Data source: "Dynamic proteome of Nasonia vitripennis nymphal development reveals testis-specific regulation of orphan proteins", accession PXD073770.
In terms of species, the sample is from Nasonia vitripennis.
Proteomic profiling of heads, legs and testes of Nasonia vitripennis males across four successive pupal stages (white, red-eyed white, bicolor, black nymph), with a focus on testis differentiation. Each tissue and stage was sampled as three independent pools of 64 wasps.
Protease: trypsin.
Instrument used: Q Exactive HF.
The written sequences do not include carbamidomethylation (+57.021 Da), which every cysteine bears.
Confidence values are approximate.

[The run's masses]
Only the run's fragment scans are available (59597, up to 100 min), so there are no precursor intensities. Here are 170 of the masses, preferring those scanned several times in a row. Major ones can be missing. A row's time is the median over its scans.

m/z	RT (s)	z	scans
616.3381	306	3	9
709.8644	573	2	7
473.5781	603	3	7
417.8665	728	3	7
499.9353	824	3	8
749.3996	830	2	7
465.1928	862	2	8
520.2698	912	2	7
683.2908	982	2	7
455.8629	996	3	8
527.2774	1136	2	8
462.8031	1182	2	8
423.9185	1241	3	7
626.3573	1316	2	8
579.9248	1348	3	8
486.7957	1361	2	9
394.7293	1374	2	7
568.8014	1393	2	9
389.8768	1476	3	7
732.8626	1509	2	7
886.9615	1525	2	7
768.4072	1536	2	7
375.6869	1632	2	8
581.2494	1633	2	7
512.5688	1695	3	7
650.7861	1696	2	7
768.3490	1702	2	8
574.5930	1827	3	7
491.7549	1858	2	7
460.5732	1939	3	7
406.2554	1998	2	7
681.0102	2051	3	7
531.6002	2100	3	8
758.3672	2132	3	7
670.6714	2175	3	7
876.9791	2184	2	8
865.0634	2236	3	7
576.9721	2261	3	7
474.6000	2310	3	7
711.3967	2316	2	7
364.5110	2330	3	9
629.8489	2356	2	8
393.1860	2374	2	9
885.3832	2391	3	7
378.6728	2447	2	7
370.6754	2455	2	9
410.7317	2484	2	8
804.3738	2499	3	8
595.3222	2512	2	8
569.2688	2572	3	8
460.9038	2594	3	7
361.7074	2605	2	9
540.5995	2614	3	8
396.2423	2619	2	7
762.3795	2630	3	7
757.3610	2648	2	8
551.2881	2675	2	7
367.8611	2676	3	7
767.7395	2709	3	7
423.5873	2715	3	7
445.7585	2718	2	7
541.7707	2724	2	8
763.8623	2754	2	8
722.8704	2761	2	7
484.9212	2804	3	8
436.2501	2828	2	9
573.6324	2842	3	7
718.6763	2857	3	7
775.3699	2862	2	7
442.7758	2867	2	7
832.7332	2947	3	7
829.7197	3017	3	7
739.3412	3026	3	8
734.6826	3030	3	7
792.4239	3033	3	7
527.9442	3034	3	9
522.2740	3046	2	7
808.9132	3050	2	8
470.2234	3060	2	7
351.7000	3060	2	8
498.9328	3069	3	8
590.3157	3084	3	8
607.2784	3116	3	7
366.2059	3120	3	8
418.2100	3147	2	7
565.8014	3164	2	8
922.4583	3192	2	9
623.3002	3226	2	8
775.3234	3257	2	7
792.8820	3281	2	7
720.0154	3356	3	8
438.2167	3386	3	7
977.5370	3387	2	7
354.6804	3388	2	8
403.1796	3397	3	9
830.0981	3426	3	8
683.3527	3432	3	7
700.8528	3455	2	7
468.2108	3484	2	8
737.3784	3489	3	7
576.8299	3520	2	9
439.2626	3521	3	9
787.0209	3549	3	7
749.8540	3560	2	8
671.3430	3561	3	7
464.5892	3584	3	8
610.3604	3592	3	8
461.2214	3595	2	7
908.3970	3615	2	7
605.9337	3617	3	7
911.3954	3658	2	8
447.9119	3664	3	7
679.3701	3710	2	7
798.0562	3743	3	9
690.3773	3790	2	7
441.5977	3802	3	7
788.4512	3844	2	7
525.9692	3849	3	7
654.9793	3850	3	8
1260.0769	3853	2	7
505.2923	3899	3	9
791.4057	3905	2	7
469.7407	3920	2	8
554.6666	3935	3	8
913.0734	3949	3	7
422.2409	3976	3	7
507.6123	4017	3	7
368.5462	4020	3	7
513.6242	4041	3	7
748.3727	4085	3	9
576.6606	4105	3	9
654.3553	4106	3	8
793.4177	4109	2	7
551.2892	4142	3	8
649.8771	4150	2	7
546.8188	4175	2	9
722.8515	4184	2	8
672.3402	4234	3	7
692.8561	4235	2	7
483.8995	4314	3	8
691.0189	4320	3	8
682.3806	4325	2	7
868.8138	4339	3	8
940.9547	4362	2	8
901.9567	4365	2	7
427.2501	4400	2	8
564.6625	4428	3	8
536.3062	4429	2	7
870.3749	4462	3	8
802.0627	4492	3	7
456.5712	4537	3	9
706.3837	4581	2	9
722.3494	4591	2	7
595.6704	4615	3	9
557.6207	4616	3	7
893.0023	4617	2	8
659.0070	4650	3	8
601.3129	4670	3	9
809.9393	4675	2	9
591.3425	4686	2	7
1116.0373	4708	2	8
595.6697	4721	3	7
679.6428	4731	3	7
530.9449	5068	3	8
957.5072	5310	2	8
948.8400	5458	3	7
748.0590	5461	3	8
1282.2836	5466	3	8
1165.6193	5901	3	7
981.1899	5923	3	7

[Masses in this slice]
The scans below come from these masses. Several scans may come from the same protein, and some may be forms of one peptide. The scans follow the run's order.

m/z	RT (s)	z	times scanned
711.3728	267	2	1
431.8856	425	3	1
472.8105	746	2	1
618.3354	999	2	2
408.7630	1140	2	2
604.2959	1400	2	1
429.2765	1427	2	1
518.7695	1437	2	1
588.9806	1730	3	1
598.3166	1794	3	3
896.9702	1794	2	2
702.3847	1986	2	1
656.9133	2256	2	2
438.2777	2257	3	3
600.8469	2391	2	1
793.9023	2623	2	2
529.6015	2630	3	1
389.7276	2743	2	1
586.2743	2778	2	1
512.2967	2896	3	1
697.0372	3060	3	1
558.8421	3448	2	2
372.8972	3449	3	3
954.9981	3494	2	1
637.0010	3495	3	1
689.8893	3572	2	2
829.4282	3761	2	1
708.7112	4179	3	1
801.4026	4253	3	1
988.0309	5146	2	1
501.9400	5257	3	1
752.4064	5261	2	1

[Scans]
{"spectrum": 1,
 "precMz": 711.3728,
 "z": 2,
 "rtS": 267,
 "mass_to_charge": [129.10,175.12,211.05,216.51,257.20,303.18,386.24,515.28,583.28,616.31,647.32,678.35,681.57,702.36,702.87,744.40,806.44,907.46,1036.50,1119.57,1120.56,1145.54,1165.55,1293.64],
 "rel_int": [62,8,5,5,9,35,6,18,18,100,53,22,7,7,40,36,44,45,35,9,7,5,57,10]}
Candidate: KKEEYKPSEQR 0.99
Protein: Large ribosomal subunit protein eL6 (A0A7M7QWL5)
Labelled peaks: 175.12 y_1, 257.20 b_2, 303.18 y_2, 386.24 b_3, 515.28 b_4, 583.28 y_9²⁺, 616.31 y_5, 647.32 y_10²⁺, 678.35 b_5, 702.36 prec-H2O²⁺, 702.87 prec-NH3²⁺, 744.40 y_6, 806.44 b_6, 907.46 y_7, 1036.50 y_8, 1119.57 b_9, 1165.55 y_9, 1293.64 y_10

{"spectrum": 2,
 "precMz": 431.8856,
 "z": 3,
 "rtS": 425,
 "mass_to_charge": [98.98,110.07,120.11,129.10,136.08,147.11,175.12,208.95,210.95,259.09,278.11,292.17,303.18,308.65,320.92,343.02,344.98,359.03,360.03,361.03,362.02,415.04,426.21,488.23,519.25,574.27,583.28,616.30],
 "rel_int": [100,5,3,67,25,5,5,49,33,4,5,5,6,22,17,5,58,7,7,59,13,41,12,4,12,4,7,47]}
Relative to scan 1, this peptide measures about 128.10 Da lighter. Shared peaks include scan 1's y_1, y_2, y_5 and y_9²⁺.
Candidate: KEEYKPSEQR 0.99
Protein: Large ribosomal subunit protein eL6 (A0A7M7QWL5)
Labelled peaks: 136.08 immonium Y, 175.12 y_1, 303.18 y_2, 308.65 y_5²⁺, 426.21 prec-NH3³⁺, 519.25 y_4, 574.27 y_9-H2O²⁺, 583.28 y_9²⁺, 616.30 y_5

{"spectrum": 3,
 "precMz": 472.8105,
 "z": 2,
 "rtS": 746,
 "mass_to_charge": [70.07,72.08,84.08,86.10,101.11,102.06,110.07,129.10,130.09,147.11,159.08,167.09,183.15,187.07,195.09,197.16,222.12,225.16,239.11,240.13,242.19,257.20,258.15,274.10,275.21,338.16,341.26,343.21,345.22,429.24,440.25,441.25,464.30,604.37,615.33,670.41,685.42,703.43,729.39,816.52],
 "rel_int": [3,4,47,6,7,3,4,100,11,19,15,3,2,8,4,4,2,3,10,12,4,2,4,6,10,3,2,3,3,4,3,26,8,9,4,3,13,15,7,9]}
Candidate: KLVSIEKK 0.99
Protein: Large ribosomal subunit protein eL6 (A0A7M7QWL5)
Labelled peaks: 72.08 immonium V, 84.08 immonium K-NH3, 86.10 immonium L/I, 101.11 a_1, 102.06 immonium E, 129.10 y_1-H2O, 130.09 y_1-NH3, 147.11 y_1, 225.16 b_2-NH3, 242.19 b_2, 257.20 y_2-H2O, 275.21 y_2, 341.26 b_3, 343.21 y_6-H2O²⁺, 464.30 prec-NH3²⁺, 604.37 y_5, 670.41 b_6, 685.42 y_6-H2O, 703.43 y_6, 816.52 y_7

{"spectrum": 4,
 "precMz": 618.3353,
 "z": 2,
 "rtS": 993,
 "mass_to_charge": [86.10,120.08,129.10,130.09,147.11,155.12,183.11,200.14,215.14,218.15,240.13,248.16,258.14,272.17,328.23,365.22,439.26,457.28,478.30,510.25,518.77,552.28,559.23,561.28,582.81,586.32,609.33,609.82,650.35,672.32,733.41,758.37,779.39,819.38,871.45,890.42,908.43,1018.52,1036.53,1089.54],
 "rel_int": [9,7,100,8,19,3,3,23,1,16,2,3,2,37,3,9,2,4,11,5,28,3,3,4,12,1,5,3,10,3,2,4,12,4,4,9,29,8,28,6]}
Candidate: AKKEEGDIFAK 0.99
Protein: Large ribosomal subunit protein eL6 (A0A7M7QWL5)
Labelled peaks: 86.10 immonium L/I, 120.08 immonium F, 129.10 y_1-H2O, 130.09 y_1-NH3, 147.11 y_1, 183.11 b_2-NH3, 200.14 b_2, 218.15 y_2, 240.13 int. KE-H2O, 258.14 int. KE, 328.23 b_3, 365.22 y_3, 439.26 b_4-H2O, 457.28 b_4, 478.30 y_4, 510.25 y_9-NH3²⁺, 518.77 y_9²⁺, 582.81 y_10²⁺, 586.32 b_5, 609.33 prec-H2O²⁺, 609.82 prec-NH3²⁺, 650.35 y_6, 758.37 b_7, 779.39 y_7, 871.45 b_8, 890.42 y_8-H2O, 908.43 y_8, 1018.52 b_9, 1036.53 y_9

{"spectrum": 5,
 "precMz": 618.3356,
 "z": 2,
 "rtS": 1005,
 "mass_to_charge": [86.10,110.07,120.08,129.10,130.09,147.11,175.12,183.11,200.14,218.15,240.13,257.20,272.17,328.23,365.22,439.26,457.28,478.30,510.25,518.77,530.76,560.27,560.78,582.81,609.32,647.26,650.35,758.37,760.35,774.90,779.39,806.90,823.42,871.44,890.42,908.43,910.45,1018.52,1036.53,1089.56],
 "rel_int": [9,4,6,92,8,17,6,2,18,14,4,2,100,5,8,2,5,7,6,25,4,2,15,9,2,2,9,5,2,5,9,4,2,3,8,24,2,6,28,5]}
Same precursor as scan 4 and at about the same time. Recurring here: that scan's y_3, y_4, y_6, y_7, y_8, y_9, y_9²⁺ and y_10²⁺.
Candidate: AKKEEGDIFAK 0.99
Protein: Large ribosomal subunit protein eL6 (A0A7M7QWL5)
Labelled peaks: 86.10 immonium L/I, 120.08 immonium F, 129.10 y_1-H2O, 130.09 y_1-NH3, 147.11 y_1, 183.11 b_2-NH3, 200.14 b_2, 218.15 y_2, 257.20 int. KK, 328.23 b_3, 365.22 y_3, 439.26 b_4-H2O, 457.28 b_4, 478.30 y_4, 510.25 y_9-NH3²⁺, 518.77 y_9²⁺, 582.81 y_10²⁺, 650.35 y_6, 758.37 b_7, 779.39 y_7, 890.42 y_8-H2O, 908.43 y_8, 1018.52 b_9, 1036.53 y_9, 1089.56 b_10

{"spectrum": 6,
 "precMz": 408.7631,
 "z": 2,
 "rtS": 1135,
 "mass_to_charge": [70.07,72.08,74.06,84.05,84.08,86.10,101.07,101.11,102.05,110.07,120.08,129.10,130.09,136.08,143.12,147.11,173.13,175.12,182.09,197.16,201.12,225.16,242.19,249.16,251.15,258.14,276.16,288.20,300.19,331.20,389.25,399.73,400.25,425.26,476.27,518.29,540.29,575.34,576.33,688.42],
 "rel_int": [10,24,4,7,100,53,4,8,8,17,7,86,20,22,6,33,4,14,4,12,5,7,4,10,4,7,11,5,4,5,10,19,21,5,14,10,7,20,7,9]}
Compared with scan 3, this peptide measures about 128.09 Da lighter. The peaks in common include that scan's b_2 and y_1. Shifted by that mass: scan 3's y_5 to 476.27 (y_4 here), y_6 to 575.34 (y_5 here), y_7 to 688.42 (y_6 here).
Candidate: KLVSIEK 0.99
Protein: Large ribosomal subunit protein eL6 (A0A7M7QWL5)
Labelled peaks: 72.08 immonium V, 84.05 immonium E-H2O, 84.08 immonium K-NH3, 86.10 immonium L/I, 101.11 a_1, 102.05 immonium E, 129.10 y_1-H2O, 130.09 y_1-NH3, 147.11 y_1, 225.16 b_2-NH3, 242.19 b_2, 258.14 y_2-H2O, 276.16 y_2, 400.25 prec-NH3²⁺, 476.27 y_4, 575.34 y_5, 688.42 y_6

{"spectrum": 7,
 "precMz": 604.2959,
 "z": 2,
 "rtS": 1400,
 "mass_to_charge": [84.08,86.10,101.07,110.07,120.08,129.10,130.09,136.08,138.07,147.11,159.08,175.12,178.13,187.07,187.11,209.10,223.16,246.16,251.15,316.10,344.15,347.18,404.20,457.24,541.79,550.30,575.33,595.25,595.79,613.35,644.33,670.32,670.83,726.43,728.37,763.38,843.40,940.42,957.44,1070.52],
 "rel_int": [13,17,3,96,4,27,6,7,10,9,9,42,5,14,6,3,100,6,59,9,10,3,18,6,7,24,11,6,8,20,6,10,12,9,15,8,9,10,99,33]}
Candidate: HINDDYFKR 0.99
Protein: Large ribosomal subunit protein eL6 (A0A7M7QWL5)
Labelled peaks: 84.08 immonium K-NH3, 86.10 immonium L/I, 110.07 immonium H, 120.08 immonium F, 136.08 immonium Y, 175.12 y_1, 223.16 a_2, 251.15 b_2, 347.18 b_3-H2O, 595.25 b_5, 613.35 y_4, 728.37 y_5, 843.40 y_6, 940.42 y_7-NH3, 957.44 y_7, 1070.52 y_8

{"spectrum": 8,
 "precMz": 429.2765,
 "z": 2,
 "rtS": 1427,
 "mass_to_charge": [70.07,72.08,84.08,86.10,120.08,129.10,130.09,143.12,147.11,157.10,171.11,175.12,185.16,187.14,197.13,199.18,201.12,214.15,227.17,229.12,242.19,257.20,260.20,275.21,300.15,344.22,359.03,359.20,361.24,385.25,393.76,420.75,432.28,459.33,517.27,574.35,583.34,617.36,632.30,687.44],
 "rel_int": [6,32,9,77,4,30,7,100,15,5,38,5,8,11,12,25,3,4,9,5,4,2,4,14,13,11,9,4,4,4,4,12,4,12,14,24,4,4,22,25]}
Candidate: AVIDAIKK 0.99
Protein: Large ribosomal subunit protein eL6 (A0A7M7QWL5)
Labelled peaks: 72.08 immonium V, 84.08 immonium K-NH3, 86.10 immonium L/I, 129.10 y_1-H2O, 130.09 y_1-NH3, 143.12 a_2, 147.11 y_1, 171.11 b_2, 201.12 int. ID-CO, 229.12 int. ID, 242.19 int. IK, 257.20 y_2-H2O, 275.21 y_2, 300.15 int. IDA, 344.22 y_6²⁺, 385.25 y_7-NH3²⁺, 393.76 y_7²⁺, 459.33 y_4, 574.35 y_5, 583.34 b_6, 687.44 y_6

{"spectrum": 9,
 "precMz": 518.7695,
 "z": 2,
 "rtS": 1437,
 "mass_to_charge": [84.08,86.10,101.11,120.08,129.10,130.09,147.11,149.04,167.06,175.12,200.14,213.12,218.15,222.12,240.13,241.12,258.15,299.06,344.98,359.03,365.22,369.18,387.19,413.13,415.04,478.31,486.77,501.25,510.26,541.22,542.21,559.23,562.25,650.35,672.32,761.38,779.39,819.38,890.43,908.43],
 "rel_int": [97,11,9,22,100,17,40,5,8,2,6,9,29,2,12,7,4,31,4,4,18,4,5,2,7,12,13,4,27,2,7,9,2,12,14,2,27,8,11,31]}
Relative to scan 4, the neutral mass is about 199.13 Da lighter. Shared peaks include scan 4's y_1, y_2, y_3, y_4, y_6, y_7 and y_8. Shifted by that mass: that scan's b_4 to 258.15 (b_2 here), b_5 to 387.19 (b_3 here), b_7 to 559.23 (b_5 here), b_8 to 672.32 (b_6 here), b_9 to 819.38 (b_7 here).
Candidate: KEEGDIFAK 0.99
Protein: Large ribosomal subunit protein eL6 (A0A7M7QWL5)
Labelled peaks: 84.08 immonium K-NH3, 86.10 immonium L/I, 101.11 a_1, 120.08 immonium F, 129.10 y_1-H2O, 130.09 y_1-NH3, 147.11 y_1, 200.14 y_2-H2O, 218.15 y_2, 240.13 b_2-H2O, 241.12 b_2-NH3, 258.15 b_2, 365.22 y_3, 369.18 b_3-H2O, 387.19 b_3, 478.31 y_4, 510.26 prec-NH3²⁺, 541.22 b_5-H2O, 542.21 b_5-NH3, 559.23 b_5, 650.35 y_6, 672.32 b_6, 761.38 y_7-H2O, 779.39 y_7, 819.38 b_7, 890.43 b_8, 908.43 y_8

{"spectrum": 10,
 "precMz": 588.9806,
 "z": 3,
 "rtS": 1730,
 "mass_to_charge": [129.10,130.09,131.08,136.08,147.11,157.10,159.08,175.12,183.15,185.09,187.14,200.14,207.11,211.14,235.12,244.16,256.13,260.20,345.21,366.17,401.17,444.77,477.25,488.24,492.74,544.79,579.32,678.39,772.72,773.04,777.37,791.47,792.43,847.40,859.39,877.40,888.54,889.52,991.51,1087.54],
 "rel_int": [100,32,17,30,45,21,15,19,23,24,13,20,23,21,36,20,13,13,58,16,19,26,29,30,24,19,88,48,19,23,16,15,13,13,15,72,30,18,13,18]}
Candidate: KANYPTSDPIVPHPTK 0.99
Protein: Large ribosomal subunit protein eL6 (A0A7M7QWL5)
Labelled peaks: 129.10 y_1-H2O, 130.09 y_1-NH3, 136.08 immonium Y, 147.11 y_1, 183.15 int. PI-CO, 200.14 b_2, 211.14 int. PI, 235.12 int. PH, 345.21 y_3, 401.17 int. PTSD, 444.77 y_8²⁺, 477.25 b_4, 579.32 y_5, 678.39 y_6, 791.47 y_7, 859.39 b_8-H2O, 877.40 b_8, 1087.54 b_10

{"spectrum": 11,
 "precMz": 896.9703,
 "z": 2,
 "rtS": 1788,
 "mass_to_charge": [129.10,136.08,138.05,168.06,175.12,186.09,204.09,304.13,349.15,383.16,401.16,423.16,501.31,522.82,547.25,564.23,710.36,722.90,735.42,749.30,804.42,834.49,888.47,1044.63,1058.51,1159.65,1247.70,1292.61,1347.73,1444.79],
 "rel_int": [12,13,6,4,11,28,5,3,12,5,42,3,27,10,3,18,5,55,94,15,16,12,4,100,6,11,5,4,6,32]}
Candidate: ANYPTSDPIVPHPTKR 0.99
Protein: Large ribosomal subunit protein eL6 (A0A7M7QWL5)
Labelled peaks: 136.08 immonium Y, 175.12 y_1, 186.09 b_2, 349.15 b_3, 401.16 int. PTSD, 501.31 y_4, 522.82 y_9²⁺, 547.25 b_5, 722.90 y_13²⁺, 735.42 y_6, 749.30 b_7, 804.42 y_14²⁺, 834.49 y_7, 1044.63 y_9, 1058.51 b_10, 1159.65 y_10, 1292.61 b_12, 1347.73 y_12, 1444.79 y_13

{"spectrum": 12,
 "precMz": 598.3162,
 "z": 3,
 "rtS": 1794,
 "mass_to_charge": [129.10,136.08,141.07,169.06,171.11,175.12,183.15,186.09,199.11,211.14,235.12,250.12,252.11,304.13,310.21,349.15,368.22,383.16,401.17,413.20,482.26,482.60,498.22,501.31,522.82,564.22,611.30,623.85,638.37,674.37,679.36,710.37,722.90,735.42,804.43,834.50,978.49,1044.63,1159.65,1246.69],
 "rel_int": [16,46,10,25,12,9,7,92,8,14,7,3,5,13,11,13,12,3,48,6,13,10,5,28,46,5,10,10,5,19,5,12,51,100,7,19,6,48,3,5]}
The same neutral mass as scan 11, at another charge and at about the same time. Recurring here: that scan's y_4, y_6, y_7, y_9, y_9²⁺, y_10, y_13²⁺ and y_14²⁺.
Candidate: ANYPTSDPIVPHPTKR 0.99
Protein: Large ribosomal subunit protein eL6 (A0A7M7QWL5)
Labelled peaks: 136.08 immonium Y, 169.06 b_2-NH3, 171.11 int. PT-CO, 175.12 y_1, 183.15 int. PI-CO, 186.09 b_2, 199.11 int. PT, 211.14 int. PI, 235.12 int. PH, 310.21 int. PIV, 349.15 b_3, 368.22 y_6²⁺, 401.17 int. PTSD, 413.20 int. SDPI, 498.22 int. PTSDP, 501.31 y_4, 522.82 y_9²⁺, 611.30 int. PTSDPI, 623.85 y_11²⁺, 638.37 y_5, 674.37 y_12²⁺, 722.90 y_13²⁺, 735.42 y_6, 804.43 y_14²⁺, 834.50 y_7, 1044.63 y_9, 1159.65 y_10, 1246.69 y_11

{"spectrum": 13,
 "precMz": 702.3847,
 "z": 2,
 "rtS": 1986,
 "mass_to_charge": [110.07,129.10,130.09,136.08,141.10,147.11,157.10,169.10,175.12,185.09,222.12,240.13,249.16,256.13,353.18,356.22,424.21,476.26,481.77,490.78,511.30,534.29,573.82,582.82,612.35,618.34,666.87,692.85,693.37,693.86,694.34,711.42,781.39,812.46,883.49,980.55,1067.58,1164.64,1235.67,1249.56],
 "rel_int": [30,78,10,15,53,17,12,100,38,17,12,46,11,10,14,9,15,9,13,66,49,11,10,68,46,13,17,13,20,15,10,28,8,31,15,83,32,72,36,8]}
Candidate: APAPSPATVTPAPAR 0.99
Protein: ENTH domain-containing protein (A0A7M7J1J8)
Labelled peaks: 141.10 a_2, 157.10 int. PS-CO, 169.10 b_2, 175.12 y_1, 185.09 int. PS, 222.12 b_3-H2O, 240.13 b_3, 256.13 int. APS, 353.18 int. PAPS, 424.21 b_5, 481.77 y_10-H2O²⁺, 490.78 y_10²⁺, 511.30 y_5, 573.82 y_12-H2O²⁺, 582.82 y_12²⁺, 612.35 y_6, 618.34 y_13²⁺, 666.87 y_14²⁺, 711.42 y_7, 812.46 y_8, 883.49 y_9, 980.55 y_10, 1067.58 y_11, 1164.64 y_12, 1235.67 y_13

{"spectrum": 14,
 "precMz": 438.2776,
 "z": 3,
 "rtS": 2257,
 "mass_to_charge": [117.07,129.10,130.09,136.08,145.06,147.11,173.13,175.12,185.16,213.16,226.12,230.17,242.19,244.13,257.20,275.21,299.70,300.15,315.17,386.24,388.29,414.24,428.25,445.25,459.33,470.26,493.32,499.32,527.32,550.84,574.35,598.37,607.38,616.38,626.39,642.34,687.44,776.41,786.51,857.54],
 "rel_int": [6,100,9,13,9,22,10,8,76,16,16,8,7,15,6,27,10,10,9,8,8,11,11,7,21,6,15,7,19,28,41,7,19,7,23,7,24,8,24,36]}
Compared with scan 8, this peptide measures about 455.27 Da heavier. The peaks in common include that scan's y_1, y_2, y_4, y_5 and y_6. Moved by the same mass: that scan's b_2 to 626.39 (b_6 here).
Candidate: VIDKAVIDAIKK 0.99
Protein: Large ribosomal subunit protein eL6 (A0A7M7QWL5)
Labelled peaks: 129.10 y_1-H2O, 130.09 y_1-NH3, 147.11 y_1, 185.16 a_2, 213.16 b_2, 230.17 y_4²⁺, 242.19 int. IK, 244.13 int. DK, 257.20 y_2-H2O, 275.21 y_2, 300.15 int. IDA, 315.17 int. DKA, 388.29 y_3, 428.25 int. IDKA, 459.33 y_4, 493.32 y_9²⁺, 499.32 a_5, 527.32 b_5, 550.84 y_10²⁺, 574.35 y_5, 598.37 y_11-H2O²⁺, 607.38 y_11²⁺, 626.39 b_6, 687.44 y_6, 786.51 y_7, 857.54 y_8

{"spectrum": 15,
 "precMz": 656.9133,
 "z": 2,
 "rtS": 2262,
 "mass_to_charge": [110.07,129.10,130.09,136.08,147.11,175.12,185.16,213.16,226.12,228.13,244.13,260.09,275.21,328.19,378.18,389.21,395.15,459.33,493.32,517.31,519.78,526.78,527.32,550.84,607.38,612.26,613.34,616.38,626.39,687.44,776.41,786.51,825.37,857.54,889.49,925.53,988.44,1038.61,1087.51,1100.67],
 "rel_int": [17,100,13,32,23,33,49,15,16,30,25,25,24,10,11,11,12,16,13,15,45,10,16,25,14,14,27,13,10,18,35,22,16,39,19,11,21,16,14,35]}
The same neutral mass as scan 14, at another charge and at about the same time. Recurring here: scan 14's y_2, y_4, y_6, y_7, y_8, y_9²⁺, y_10²⁺ and y_11²⁺.
Candidate: VIDKAVIDAIKK 0.99
Protein: Large ribosomal subunit protein eL6 (A0A7M7QWL5)
Labelled peaks: 129.10 y_1-H2O, 130.09 y_1-NH3, 147.11 y_1, 185.16 a_2, 213.16 b_2, 244.13 int. DK, 275.21 y_2, 328.19 b_3, 459.33 y_4, 493.32 y_9²⁺, 527.32 b_5, 550.84 y_10²⁺, 607.38 y_11²⁺, 626.39 b_6, 687.44 y_6, 786.51 y_7, 857.54 y_8, 925.53 b_9, 1100.67 y_10

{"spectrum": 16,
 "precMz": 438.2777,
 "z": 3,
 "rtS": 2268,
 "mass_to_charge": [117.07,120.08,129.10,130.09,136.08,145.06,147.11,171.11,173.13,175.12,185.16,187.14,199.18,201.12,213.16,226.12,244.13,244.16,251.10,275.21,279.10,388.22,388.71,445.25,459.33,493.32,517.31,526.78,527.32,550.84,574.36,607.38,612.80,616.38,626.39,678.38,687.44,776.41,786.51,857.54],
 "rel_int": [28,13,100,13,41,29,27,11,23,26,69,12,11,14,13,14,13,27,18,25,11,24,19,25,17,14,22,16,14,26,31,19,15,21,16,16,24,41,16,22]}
The same precursor as scan 14 and at about the same time. The peaks in common include that scan's y_4, y_5, y_6, y_7, y_8, y_9²⁺, y_10²⁺ and y_11²⁺.
Candidate: VIDKAVIDAIKK 0.99
Protein: Large ribosomal subunit protein eL6 (A0A7M7QWL5)
Labelled peaks: 129.10 y_1-H2O, 130.09 y_1-NH3, 147.11 y_1, 185.16 a_2, 213.16 b_2, 275.21 y_2, 459.33 y_4, 493.32 y_9²⁺, 527.32 b_5, 550.84 y_10²⁺, 574.36 y_5, 607.38 y_11²⁺, 626.39 b_6, 687.44 y_6, 786.51 y_7, 857.54 y_8

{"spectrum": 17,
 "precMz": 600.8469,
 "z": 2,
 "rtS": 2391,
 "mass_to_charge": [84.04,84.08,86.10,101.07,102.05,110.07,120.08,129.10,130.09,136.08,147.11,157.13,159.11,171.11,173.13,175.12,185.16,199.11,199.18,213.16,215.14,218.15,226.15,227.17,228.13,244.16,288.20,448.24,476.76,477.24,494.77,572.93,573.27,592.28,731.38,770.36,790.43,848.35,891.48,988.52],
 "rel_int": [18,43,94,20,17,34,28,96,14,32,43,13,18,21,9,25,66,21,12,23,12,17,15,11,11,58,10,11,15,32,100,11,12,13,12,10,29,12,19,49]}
Candidate: LVPTTQLTEAK 0.99
Protein: glycogenin glucosyltransferase (A0A7M7QBT3)
Labelled peaks: 84.04 immonium E-H2O, 84.08 immonium K-NH3, 86.10 immonium L/I, 101.07 immonium Q, 102.05 immonium E, 129.10 y_1-H2O, 130.09 y_1-NH3, 147.11 y_1, 171.11 int. PT-CO, 185.16 a_2, 199.11 int. PT, 213.16 b_2, 215.14 int. LT, 218.15 y_2, 448.24 y_4, 494.77 y_9²⁺, 790.43 y_7, 891.48 y_8, 988.52 y_9

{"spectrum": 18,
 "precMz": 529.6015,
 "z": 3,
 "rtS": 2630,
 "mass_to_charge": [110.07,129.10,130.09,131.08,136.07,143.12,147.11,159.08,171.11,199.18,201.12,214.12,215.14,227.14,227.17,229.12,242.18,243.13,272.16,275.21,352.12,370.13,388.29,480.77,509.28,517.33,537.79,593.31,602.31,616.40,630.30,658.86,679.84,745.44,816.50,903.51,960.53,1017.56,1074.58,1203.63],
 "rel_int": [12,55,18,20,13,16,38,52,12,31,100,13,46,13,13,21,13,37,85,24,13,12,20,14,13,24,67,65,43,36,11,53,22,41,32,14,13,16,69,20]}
Candidate: DIVNLAHNYSNAQK 0.60
Protein: ENTH domain-containing protein (A0A7M7J1J8), if the peptide is right
Labelled peaks: 110.07 immonium H, 129.10 y_1-H2O, 130.09 y_1-NH3, 136.07 immonium Y, 147.11 y_1, 201.12 a_2, 229.12 b_2, 630.30 y_11²⁺, 679.84 y_12²⁺
Likely interfering peptide: TGLLEGGGSAEVELKK, charge 3, m/z 529.96; its peaks: 159.08 b_2, 272.16 b_3, 275.21 y_2, 388.29 y_3, 517.33 y_4, 616.40 y_5, 745.44 y_6, 903.51 y_8, 960.53 y_9, 1017.56 y_10, 1074.58 y_11

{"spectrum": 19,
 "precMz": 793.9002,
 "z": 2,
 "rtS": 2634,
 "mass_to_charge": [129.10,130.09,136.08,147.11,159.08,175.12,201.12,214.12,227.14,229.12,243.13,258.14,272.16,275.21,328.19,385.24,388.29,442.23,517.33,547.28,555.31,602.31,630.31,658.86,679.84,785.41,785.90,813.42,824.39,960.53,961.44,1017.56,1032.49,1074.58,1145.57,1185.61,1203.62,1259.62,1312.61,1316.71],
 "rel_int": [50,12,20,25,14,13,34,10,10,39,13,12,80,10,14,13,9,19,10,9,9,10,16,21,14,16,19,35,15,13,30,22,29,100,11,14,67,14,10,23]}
Candidate: DIVNLAHNYSNAQK 0.99
Protein: ENTH domain-containing protein (A0A7M7J1J8)
Labelled peaks: 129.10 y_1-H2O, 130.09 y_1-NH3, 136.08 immonium Y, 147.11 y_1, 201.12 a_2, 229.12 b_2, 258.14 y_2-NH3, 328.19 b_3, 442.23 b_4, 547.28 y_5, 555.31 b_5, 630.31 y_11²⁺, 679.84 y_12²⁺, 824.39 y_7, 961.44 y_8, 1032.49 y_9, 1145.57 y_10, 1259.62 y_11, 1312.61 b_12
Likely interfering peptide: TGLLEGGGSAEVELKK, charge 2, m/z 794.44; its peaks: 159.08 b_2, 272.16 b_3, 275.21 y_2, 385.24 b_4, 388.29 y_3, 517.33 y_4, 1074.58 y_11, 1203.62 y_12

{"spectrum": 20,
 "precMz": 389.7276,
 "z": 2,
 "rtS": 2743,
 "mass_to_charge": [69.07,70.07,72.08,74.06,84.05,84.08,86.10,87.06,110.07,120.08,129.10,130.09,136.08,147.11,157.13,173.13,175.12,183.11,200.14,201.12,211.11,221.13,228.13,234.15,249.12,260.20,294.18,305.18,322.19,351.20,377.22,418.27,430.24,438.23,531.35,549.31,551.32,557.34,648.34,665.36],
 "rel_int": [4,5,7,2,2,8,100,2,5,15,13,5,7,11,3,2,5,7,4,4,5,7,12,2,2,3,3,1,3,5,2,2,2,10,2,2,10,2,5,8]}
Candidate: INLSGFK 0.99
Protein: Large ribosomal subunit protein eL6 (A0A7M7QWL5)
Labelled peaks: 84.08 immonium K-NH3, 86.10 immonium L/I, 87.06 immonium N, 120.08 immonium F, 129.10 y_1-H2O, 130.09 y_1-NH3, 147.11 y_1, 173.13 int. LS-CO, 183.11 int. LS-H2O, 200.14 a_2, 201.12 int. LS, 211.11 b_2-NH3, 228.13 b_2, 294.18 y_2, 351.20 y_3, 438.23 y_4, 551.32 y_5, 648.34 y_6-NH3, 665.36 y_6

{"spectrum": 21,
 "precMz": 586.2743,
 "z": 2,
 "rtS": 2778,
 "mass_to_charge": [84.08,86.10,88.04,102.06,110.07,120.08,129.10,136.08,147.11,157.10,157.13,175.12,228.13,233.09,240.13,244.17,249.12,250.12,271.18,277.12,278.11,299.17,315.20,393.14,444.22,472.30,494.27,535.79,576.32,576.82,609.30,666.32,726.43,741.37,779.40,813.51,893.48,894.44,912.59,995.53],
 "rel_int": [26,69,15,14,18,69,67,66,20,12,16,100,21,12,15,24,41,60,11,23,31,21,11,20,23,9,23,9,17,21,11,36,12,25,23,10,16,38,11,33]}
Candidate: NYDLGN[Deamidated]GVYR 0.99
Protein: Large ribosomal subunit protein eL6 (A0A7M7QWL5)
Labelled peaks: 86.10 immonium L/I, 88.04 immonium D, 129.10 int. GV-CO, 136.08 immonium Y, 157.10 int. GV, 175.12 y_1, 250.12 a_2, 278.11 b_2, 393.14 b_3, 494.27 y_4, 609.30 y_5, 666.32 y_6, 779.40 y_7, 894.44 y_8

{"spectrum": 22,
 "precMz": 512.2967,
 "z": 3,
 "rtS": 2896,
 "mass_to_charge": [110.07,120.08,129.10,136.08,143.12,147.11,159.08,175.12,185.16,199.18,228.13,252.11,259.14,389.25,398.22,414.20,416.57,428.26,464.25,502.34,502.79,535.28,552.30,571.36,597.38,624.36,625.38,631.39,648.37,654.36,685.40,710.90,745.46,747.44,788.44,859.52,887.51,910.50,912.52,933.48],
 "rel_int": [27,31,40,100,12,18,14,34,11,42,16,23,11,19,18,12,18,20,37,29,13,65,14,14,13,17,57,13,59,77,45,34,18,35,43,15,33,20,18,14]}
Candidate: RINQIYVIATSTR 0.99
Protein: Large ribosomal subunit protein eL6 (A0A7M7QWL5)
Labelled peaks: 136.08 immonium Y, 175.12 y_1, 228.13 int. IN, 259.14 y_2-NH3, 464.25 y_4, 535.28 y_5, 597.38 a_5, 625.38 b_5, 648.37 y_6, 747.44 y_7, 788.44 b_6, 859.52 a_7, 887.51 b_7, 910.50 y_8

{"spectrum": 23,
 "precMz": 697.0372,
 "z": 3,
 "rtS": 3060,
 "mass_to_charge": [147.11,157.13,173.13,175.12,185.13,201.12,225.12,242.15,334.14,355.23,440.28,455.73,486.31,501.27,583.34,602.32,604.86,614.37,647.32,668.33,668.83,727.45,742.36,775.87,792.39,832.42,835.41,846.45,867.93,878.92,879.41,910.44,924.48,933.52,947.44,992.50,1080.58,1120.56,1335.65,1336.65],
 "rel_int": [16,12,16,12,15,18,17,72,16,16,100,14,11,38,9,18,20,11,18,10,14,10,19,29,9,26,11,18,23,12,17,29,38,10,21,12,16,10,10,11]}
Candidate: LQLALSQSQQDFKTPQEK 0.99
Protein: ENTH domain-containing protein (A0A7M7J1J8)
Labelled peaks: 147.11 y_1, 157.13 int. LA-CO, 173.13 int. LS-CO, 185.13 int. LA, 201.12 int. LS, 225.12 b_2-NH3, 242.15 b_2, 355.23 b_3, 501.27 y_4, 602.32 y_5, 668.33 y_11²⁺, 668.83 y_11²⁺+i, 775.87 y_13²⁺, 832.42 y_14²⁺, 867.93 y_15²⁺, 924.48 y_16²⁺, 992.50 y_8, 1080.58 b_10-NH3, 1120.56 y_9, 1335.65 y_11, 1336.65 y_11+i

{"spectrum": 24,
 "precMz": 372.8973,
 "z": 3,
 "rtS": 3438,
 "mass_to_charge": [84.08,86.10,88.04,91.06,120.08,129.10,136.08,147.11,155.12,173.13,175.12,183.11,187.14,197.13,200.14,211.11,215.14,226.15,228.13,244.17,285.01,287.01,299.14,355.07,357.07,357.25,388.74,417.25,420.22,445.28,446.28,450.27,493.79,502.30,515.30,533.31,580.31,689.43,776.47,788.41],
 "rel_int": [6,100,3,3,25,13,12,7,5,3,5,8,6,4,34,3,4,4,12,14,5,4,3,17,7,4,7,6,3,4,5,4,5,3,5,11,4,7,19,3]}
Compared with scan 20, the neutral mass is about 338.23 Da heavier. Shared peaks include that scan's b_2 and y_1. Shifted by that mass: scan 20's y_3 to 689.43 (y_6 here), y_4 to 776.47 (y_7 here).
Candidate: INLSGFKLPK 0.99
Protein: Large ribosomal subunit protein eL6 (A0A7M7QWL5)
Labelled peaks: 84.08 immonium K-NH3, 86.10 immonium L/I, 120.08 immonium F, 129.10 y_1-H2O, 147.11 y_1, 200.14 a_2, 211.11 b_2-NH3, 226.15 y_2-H2O, 228.13 b_2, 244.17 y_2, 357.25 y_3, 388.74 y_7²⁺, 420.22 int. SGFK, 445.28 y_8²⁺, 446.28 int. GFKL, 493.79 y_9-NH3²⁺, 502.30 y_9²⁺, 689.43 y_6, 776.47 y_7

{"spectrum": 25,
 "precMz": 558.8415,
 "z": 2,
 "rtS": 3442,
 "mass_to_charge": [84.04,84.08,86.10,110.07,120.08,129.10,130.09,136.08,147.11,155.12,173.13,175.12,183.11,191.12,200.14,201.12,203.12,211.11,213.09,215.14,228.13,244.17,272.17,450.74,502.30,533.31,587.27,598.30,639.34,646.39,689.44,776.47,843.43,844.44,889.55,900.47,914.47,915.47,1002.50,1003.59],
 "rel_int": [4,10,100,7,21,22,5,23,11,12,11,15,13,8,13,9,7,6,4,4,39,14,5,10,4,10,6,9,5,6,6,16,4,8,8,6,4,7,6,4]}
Same neutral mass as scan 24, in a different charge state and at about the same time. Shared peaks include that scan's b_2, y_1, y_2, y_6, y_7 and y_9²⁺.
Candidate: INLSGFKLPK 0.99
Protein: Large ribosomal subunit protein eL6 (A0A7M7QWL5)
Labelled peaks: 84.08 immonium K-NH3, 86.10 immonium L/I, 120.08 immonium F, 129.10 y_1-H2O, 130.09 y_1-NH3, 147.11 y_1, 173.13 int. LS-CO, 183.11 int. LS-H2O, 200.14 a_2, 201.12 int. LS, 211.11 b_2-NH3, 228.13 b_2, 244.17 y_2, 502.30 y_9²⁺, 689.44 y_6, 776.47 y_7, 889.55 y_8, 1003.59 y_9

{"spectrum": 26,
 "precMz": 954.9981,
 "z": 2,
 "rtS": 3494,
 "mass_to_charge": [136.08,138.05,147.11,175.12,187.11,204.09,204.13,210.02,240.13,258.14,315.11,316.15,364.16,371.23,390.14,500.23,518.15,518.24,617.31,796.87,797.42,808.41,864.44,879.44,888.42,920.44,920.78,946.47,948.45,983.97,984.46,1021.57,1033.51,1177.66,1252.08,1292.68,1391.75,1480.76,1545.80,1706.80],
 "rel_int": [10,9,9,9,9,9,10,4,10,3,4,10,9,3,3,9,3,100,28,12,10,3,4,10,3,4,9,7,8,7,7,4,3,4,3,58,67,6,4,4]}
Candidate: SVEIPRPIEGVDVPGCGK 0.99
Protein: Splicing factor U2AF subunit (A0A7M7QA23)
Labelled peaks: 147.11 y_1, 187.11 b_2, 204.13 y_2, 315.11 int. PGC, 316.15 b_3, 364.16 y_3, 500.23 y_10-H2O²⁺, 518.24 y_5, 617.31 y_6, 797.42 y_15²⁺, 888.42 y_9, 946.47 prec-NH3²⁺, 1021.57 b_9, 1177.66 b_11, 1292.68 b_12, 1391.75 b_13, 1480.76 y_14

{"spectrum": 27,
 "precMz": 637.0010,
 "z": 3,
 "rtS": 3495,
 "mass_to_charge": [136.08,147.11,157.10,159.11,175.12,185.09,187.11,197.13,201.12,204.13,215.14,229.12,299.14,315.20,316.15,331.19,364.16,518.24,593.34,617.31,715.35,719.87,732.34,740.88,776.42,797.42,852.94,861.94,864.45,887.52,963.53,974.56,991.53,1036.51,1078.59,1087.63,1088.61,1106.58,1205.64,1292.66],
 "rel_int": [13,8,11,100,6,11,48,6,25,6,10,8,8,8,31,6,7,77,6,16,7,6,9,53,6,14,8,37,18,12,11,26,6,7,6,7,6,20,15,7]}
The same neutral mass as scan 26, in a different charge state and at about the same time. Shared peaks include scan 26's b_2, b_3, y_1, y_2, y_3, y_5, y_6 and y_15²⁺.
Candidate: SVEIPRPIEGVDVPGCGK 0.99
Protein: Splicing factor U2AF subunit (A0A7M7QA23)
Labelled peaks: 147.11 y_1, 157.10 int. GV, 159.11 a_2, 187.11 b_2, 197.13 int. VP, 201.12 int. VE-CO, 204.13 y_2, 229.12 int. VE, 316.15 b_3, 364.16 y_3, 518.24 y_5, 593.34 int. PRPIE, 617.31 y_6, 740.88 y_14²⁺, 797.42 y_15²⁺, 852.94 y_16-H2O²⁺, 861.94 y_16²⁺, 1078.59 b_10

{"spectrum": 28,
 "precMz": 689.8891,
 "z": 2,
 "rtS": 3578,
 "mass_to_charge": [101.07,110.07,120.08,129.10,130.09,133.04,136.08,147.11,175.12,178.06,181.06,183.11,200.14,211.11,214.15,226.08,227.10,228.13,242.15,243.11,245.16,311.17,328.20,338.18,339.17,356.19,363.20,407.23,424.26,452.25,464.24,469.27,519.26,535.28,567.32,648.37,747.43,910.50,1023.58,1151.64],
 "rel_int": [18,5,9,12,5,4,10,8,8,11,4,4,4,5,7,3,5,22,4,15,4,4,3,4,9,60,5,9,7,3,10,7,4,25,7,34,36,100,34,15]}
Compared with scan 22, this peptide measures about 156.10 Da lighter. Recurring here: scan 22's y_1, y_4, y_5, y_6, y_7 and y_8. Moved by the same mass: that scan's b_5 to 469.27 (b_4 here).
Candidate: INQIYVIATSTR 0.99
Protein: Large ribosomal subunit protein eL6 (A0A7M7QWL5)
Labelled peaks: 101.07 immonium Q, 136.08 immonium Y, 175.12 y_1, 200.14 a_2, 211.11 b_2-NH3, 214.15 int. QI-CO, 228.13 b_2, 242.15 int. QI, 243.11 int. NQ, 328.20 a_3, 338.18 b_3-H2O, 339.17 b_3-NH3, 356.19 b_3, 363.20 y_3, 452.25 b_4-NH3, 464.24 y_4, 469.27 b_4, 519.26 int. NQIY, 535.28 y_5, 567.32 y_10-H2O²⁺, 648.37 y_6, 747.43 y_7, 910.50 y_8, 1023.58 y_9, 1151.64 y_10

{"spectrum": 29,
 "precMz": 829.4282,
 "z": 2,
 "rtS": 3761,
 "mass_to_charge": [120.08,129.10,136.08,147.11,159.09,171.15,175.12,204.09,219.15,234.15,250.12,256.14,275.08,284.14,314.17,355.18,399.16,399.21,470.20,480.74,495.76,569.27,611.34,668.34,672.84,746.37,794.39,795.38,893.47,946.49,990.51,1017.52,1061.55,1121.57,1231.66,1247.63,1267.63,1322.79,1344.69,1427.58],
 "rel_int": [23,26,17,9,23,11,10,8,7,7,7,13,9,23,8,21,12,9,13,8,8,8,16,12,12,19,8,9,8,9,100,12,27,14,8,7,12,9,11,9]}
Candidate: VVDPWAPVTATSTDAK 0.90
Protein: ENTH domain-containing protein (A0A7M7J1J8)
Labelled peaks: 129.10 y_1-H2O, 147.11 y_1, 159.09 immonium W, 171.15 a_2, 256.14 int. PW-CO, 284.14 int. PW, 314.17 b_3, 355.18 int. PWA, 495.76 y_10²⁺, 668.34 b_6, 672.84 y_13²⁺, 794.39 y_8, 893.47 y_9, 990.51 y_10, 1061.55 y_11, 1247.63 y_12, 1344.69 y_13

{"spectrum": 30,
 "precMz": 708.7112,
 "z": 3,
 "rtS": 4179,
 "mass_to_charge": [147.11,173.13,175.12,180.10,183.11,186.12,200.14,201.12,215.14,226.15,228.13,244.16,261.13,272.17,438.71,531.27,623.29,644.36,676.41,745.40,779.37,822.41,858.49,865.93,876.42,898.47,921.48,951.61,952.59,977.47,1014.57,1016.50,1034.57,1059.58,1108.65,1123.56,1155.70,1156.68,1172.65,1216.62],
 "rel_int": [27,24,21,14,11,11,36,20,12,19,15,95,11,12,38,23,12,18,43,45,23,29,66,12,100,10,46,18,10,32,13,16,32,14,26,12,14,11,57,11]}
Candidate: VGTQHDLAVLITPGVTESMR 0.90
Protein: glycogenin glucosyltransferase (A0A7M7QBT3)
Labelled peaks: 175.12 y_1, 438.71 y_8²⁺, 623.29 y_5, 779.37 y_7, 822.41 b_8, 876.42 y_8, 921.48 b_9, 977.47 y_9, 1034.57 b_10

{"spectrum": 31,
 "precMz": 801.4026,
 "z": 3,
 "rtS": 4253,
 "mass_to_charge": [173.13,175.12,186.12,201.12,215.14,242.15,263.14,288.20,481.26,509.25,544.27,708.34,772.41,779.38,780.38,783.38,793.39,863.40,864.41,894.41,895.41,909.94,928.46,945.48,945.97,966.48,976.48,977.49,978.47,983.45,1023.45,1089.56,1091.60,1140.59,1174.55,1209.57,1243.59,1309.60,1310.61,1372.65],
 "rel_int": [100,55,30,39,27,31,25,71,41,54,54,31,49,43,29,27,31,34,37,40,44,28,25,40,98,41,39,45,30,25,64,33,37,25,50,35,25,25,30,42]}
Candidate: SIDETTQAMAFDGINFKGQSLK via the M+1 peak 0.50
Protein: Splicing factor U2AF subunit (A0A7M7QA23), if the peptide is right
Labelled peaks: 173.13 a_2, 201.12 b_2, 928.46 y_17²⁺, 1091.60 y_10

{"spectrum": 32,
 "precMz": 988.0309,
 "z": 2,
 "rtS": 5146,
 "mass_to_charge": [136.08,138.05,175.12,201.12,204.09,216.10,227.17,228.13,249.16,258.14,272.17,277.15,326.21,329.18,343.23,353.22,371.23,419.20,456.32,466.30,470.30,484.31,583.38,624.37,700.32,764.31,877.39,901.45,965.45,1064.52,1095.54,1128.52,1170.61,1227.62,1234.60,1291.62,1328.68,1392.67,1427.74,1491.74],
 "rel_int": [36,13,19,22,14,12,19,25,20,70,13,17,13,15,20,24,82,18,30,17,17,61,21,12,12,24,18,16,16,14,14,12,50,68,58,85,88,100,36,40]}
Candidate: SGLLLVTGPFLINACPM[Oxidation]R 0.98
Protein: Large ribosomal subunit protein eL6 (A0A7M7QWL5)
Labelled peaks: 175.12 y_1, 201.12 int. VT, 227.17 int. LL, 228.13 int. IN, 258.14 b_3, 343.23 a_4, 353.22 b_4-H2O, 371.23 b_4, 419.20 y_3, 456.32 a_5, 466.30 b_5-H2O, 484.31 b_5, 583.38 b_6, 700.32 y_6-CH4SO, 764.31 y_6, 877.39 y_7, 1170.61 y_10-CH4SO, 1227.62 y_11-CH4SO, 1234.60 y_10, 1291.62 y_11, 1328.68 y_12-CH4SO, 1392.67 y_12, 1427.74 y_13-CH4SO, 1491.74 y_13

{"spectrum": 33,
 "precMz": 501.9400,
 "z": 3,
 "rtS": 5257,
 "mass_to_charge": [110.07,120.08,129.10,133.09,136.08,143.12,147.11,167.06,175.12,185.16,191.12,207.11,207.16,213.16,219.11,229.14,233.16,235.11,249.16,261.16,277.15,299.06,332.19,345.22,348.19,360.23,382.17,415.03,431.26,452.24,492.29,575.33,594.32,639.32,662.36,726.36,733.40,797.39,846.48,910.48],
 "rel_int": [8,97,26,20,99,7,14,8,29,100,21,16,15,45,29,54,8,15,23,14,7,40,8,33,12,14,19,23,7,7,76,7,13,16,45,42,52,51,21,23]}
Candidate: VLFAYLASM[Oxidation]FGLR 0.99
Protein: Large ribosomal subunit protein eL6 (A0A7M7QWL5)
Labelled peaks: 120.08 immonium F, 136.08 immonium Y, 175.12 y_1, 185.16 a_2, 191.12 int. FA-CO, 207.11 int. AY-CO, 213.16 b_2, 219.11 int. FA, 233.16 int. LF-CO, 235.11 int. AY, 249.16 int. YL-CO, 261.16 int. LF, 277.15 int. YL, 345.22 y_3, 360.23 b_3, 382.17 int. FAY, 431.26 b_4, 492.29 y_4, 575.33 y_5-CH4SO, 594.32 b_5, 639.32 y_5, 662.36 y_6-CH4SO, 726.36 y_6, 733.40 y_7-CH4SO, 797.39 y_7, 846.48 y_8-CH4SO, 910.48 y_8

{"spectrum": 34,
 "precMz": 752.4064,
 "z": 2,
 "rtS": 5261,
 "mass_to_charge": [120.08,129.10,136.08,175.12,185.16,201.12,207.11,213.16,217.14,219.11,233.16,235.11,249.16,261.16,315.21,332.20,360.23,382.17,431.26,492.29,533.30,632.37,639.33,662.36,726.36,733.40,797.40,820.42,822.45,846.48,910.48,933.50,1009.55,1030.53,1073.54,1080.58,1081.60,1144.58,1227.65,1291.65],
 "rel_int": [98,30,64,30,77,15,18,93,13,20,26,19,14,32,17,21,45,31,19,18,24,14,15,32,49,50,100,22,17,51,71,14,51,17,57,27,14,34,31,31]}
Same neutral mass as scan 33, in a different charge state and at about the same time. The peaks in common include that scan's b_3, b_4, y_1, y_4, y_5, y_6, y_7 and y_8.
Candidate: VLFAYLASM[Oxidation]FGLR 0.99
Protein: Large ribosomal subunit protein eL6 (A0A7M7QWL5)
Labelled peaks: 120.08 immonium F, 136.08 immonium Y, 175.12 y_1, 185.16 a_2, 207.11 int. AY-CO, 213.16 b_2, 219.11 int. FA, 233.16 int. LF-CO, 235.11 int. AY, 261.16 int. LF, 332.20 int. LFA, 360.23 b_3, 382.17 int. FAY, 431.26 b_4, 492.29 y_4, 639.33 y_5, 662.36 y_6-CH4SO, 726.36 y_6, 733.40 y_7-CH4SO, 797.40 y_7, 846.48 y_8-CH4SO, 910.48 y_8, 1009.55 y_9-CH4SO, 1073.54 y_9, 1080.58 y_10-CH4SO, 1144.58 y_10, 1227.65 y_11-CH4SO, 1291.65 y_11

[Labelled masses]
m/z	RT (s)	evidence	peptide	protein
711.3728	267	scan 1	KKEEYKPSEQR	Large ribosomal subunit protein eL6 (A0A7M7QWL5)
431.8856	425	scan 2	KEEYKPSEQR	Large ribosomal subunit protein eL6 (A0A7M7QWL5)
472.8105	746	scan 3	KLVSIEKK	Large ribosomal subunit protein eL6 (A0A7M7QWL5)
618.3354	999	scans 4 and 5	AKKEEGDIFAK	Large ribosomal subunit protein eL6 (A0A7M7QWL5)
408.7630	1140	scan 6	KLVSIEK	Large ribosomal subunit protein eL6 (A0A7M7QWL5)
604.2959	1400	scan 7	HINDDYFKR	Large ribosomal subunit protein eL6 (A0A7M7QWL5)
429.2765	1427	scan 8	AVIDAIKK	Large ribosomal subunit protein eL6 (A0A7M7QWL5)
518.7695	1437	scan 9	KEEGDIFAK	Large ribosomal subunit protein eL6 (A0A7M7QWL5)
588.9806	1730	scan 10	KANYPTSDPIVPHPTK	Large ribosomal subunit protein eL6 (A0A7M7QWL5)
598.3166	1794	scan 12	ANYPTSDPIVPHPTKR	Large ribosomal subunit protein eL6 (A0A7M7QWL5)
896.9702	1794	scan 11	ANYPTSDPIVPHPTKR	Large ribosomal subunit protein eL6 (A0A7M7QWL5)
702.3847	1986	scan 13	APAPSPATVTPAPAR	ENTH domain-containing protein (A0A7M7J1J8)
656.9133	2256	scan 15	VIDKAVIDAIKK	Large ribosomal subunit protein eL6 (A0A7M7QWL5)
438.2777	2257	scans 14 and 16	VIDKAVIDAIKK	Large ribosomal subunit protein eL6 (A0A7M7QWL5)
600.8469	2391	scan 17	LVPTTQLTEAK	glycogenin glucosyltransferase (A0A7M7QBT3)
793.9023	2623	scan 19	DIVNLAHNYSNAQK	ENTH domain-containing protein (A0A7M7J1J8)
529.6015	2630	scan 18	DIVNLAHNYSNAQK (uncertain)	ENTH domain-containing protein (A0A7M7J1J8), if the peptide is right
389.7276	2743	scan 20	INLSGFK	Large ribosomal subunit protein eL6 (A0A7M7QWL5)
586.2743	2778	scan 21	NYDLGN[Deamidated]GVYR	Large ribosomal subunit protein eL6 (A0A7M7QWL5)
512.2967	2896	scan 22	RINQIYVIATSTR	Large ribosomal subunit protein eL6 (A0A7M7QWL5)
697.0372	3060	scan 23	LQLALSQSQQDFKTPQEK	ENTH domain-containing protein (A0A7M7J1J8)
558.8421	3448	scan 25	INLSGFKLPK	Large ribosomal subunit protein eL6 (A0A7M7QWL5)
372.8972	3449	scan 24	INLSGFKLPK	Large ribosomal subunit protein eL6 (A0A7M7QWL5)
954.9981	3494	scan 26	SVEIPRPIEGVDVPGCGK	Splicing factor U2AF subunit (A0A7M7QA23)
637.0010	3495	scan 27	SVEIPRPIEGVDVPGCGK	Splicing factor U2AF subunit (A0A7M7QA23)
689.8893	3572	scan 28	INQIYVIATSTR	Large ribosomal subunit protein eL6 (A0A7M7QWL5)
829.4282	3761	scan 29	VVDPWAPVTATSTDAK	ENTH domain-containing protein (A0A7M7J1J8)
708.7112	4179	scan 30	VGTQHDLAVLITPGVTESMR	glycogenin glucosyltransferase (A0A7M7QBT3)
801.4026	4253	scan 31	SIDETTQAMAFDGINFKGQSLK via the M+1 peak (only a guess)	Splicing factor U2AF subunit (A0A7M7QA23), if the peptide is right
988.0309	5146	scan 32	SGLLLVTGPFLINACPM[Oxidation]R	Large ribosomal subunit protein eL6 (A0A7M7QWL5)
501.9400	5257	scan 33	VLFAYLASM[Oxidation]FGLR	Large ribosomal subunit protein eL6 (A0A7M7QWL5)
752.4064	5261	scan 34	VLFAYLASM[Oxidation]FGLR	Large ribosomal subunit protein eL6 (A0A7M7QWL5)

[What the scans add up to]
- Scans 1, 2, 3, 4, 5, 6, 7, 8, 9, 10, 11, 12, 14, 15, 16, 20, 21, 22, 24, 25, 28, 32, 33 and 34: 18 peptides of Large ribosomal subunit protein eL6 (A0A7M7QWL5). These scans cover residues 35-44, 72-79, 97-113, 152-201, 207-228, 234-245 and 251-263 of its 273 residues.
- Scans 13, 19, 23 and 29: 4 peptides of ENTH domain-containing protein (A0A7M7J1J8). These scans cover residues 24-37, 247-264 and 361-391 of its 561 residues. Scan 18 may belong here too.
- Scans 17 and 30: 2 peptides of glycogenin glucosyltransferase (A0A7M7QBT3). These scans cover residues 67-86 and 466-476 of its 891 residues.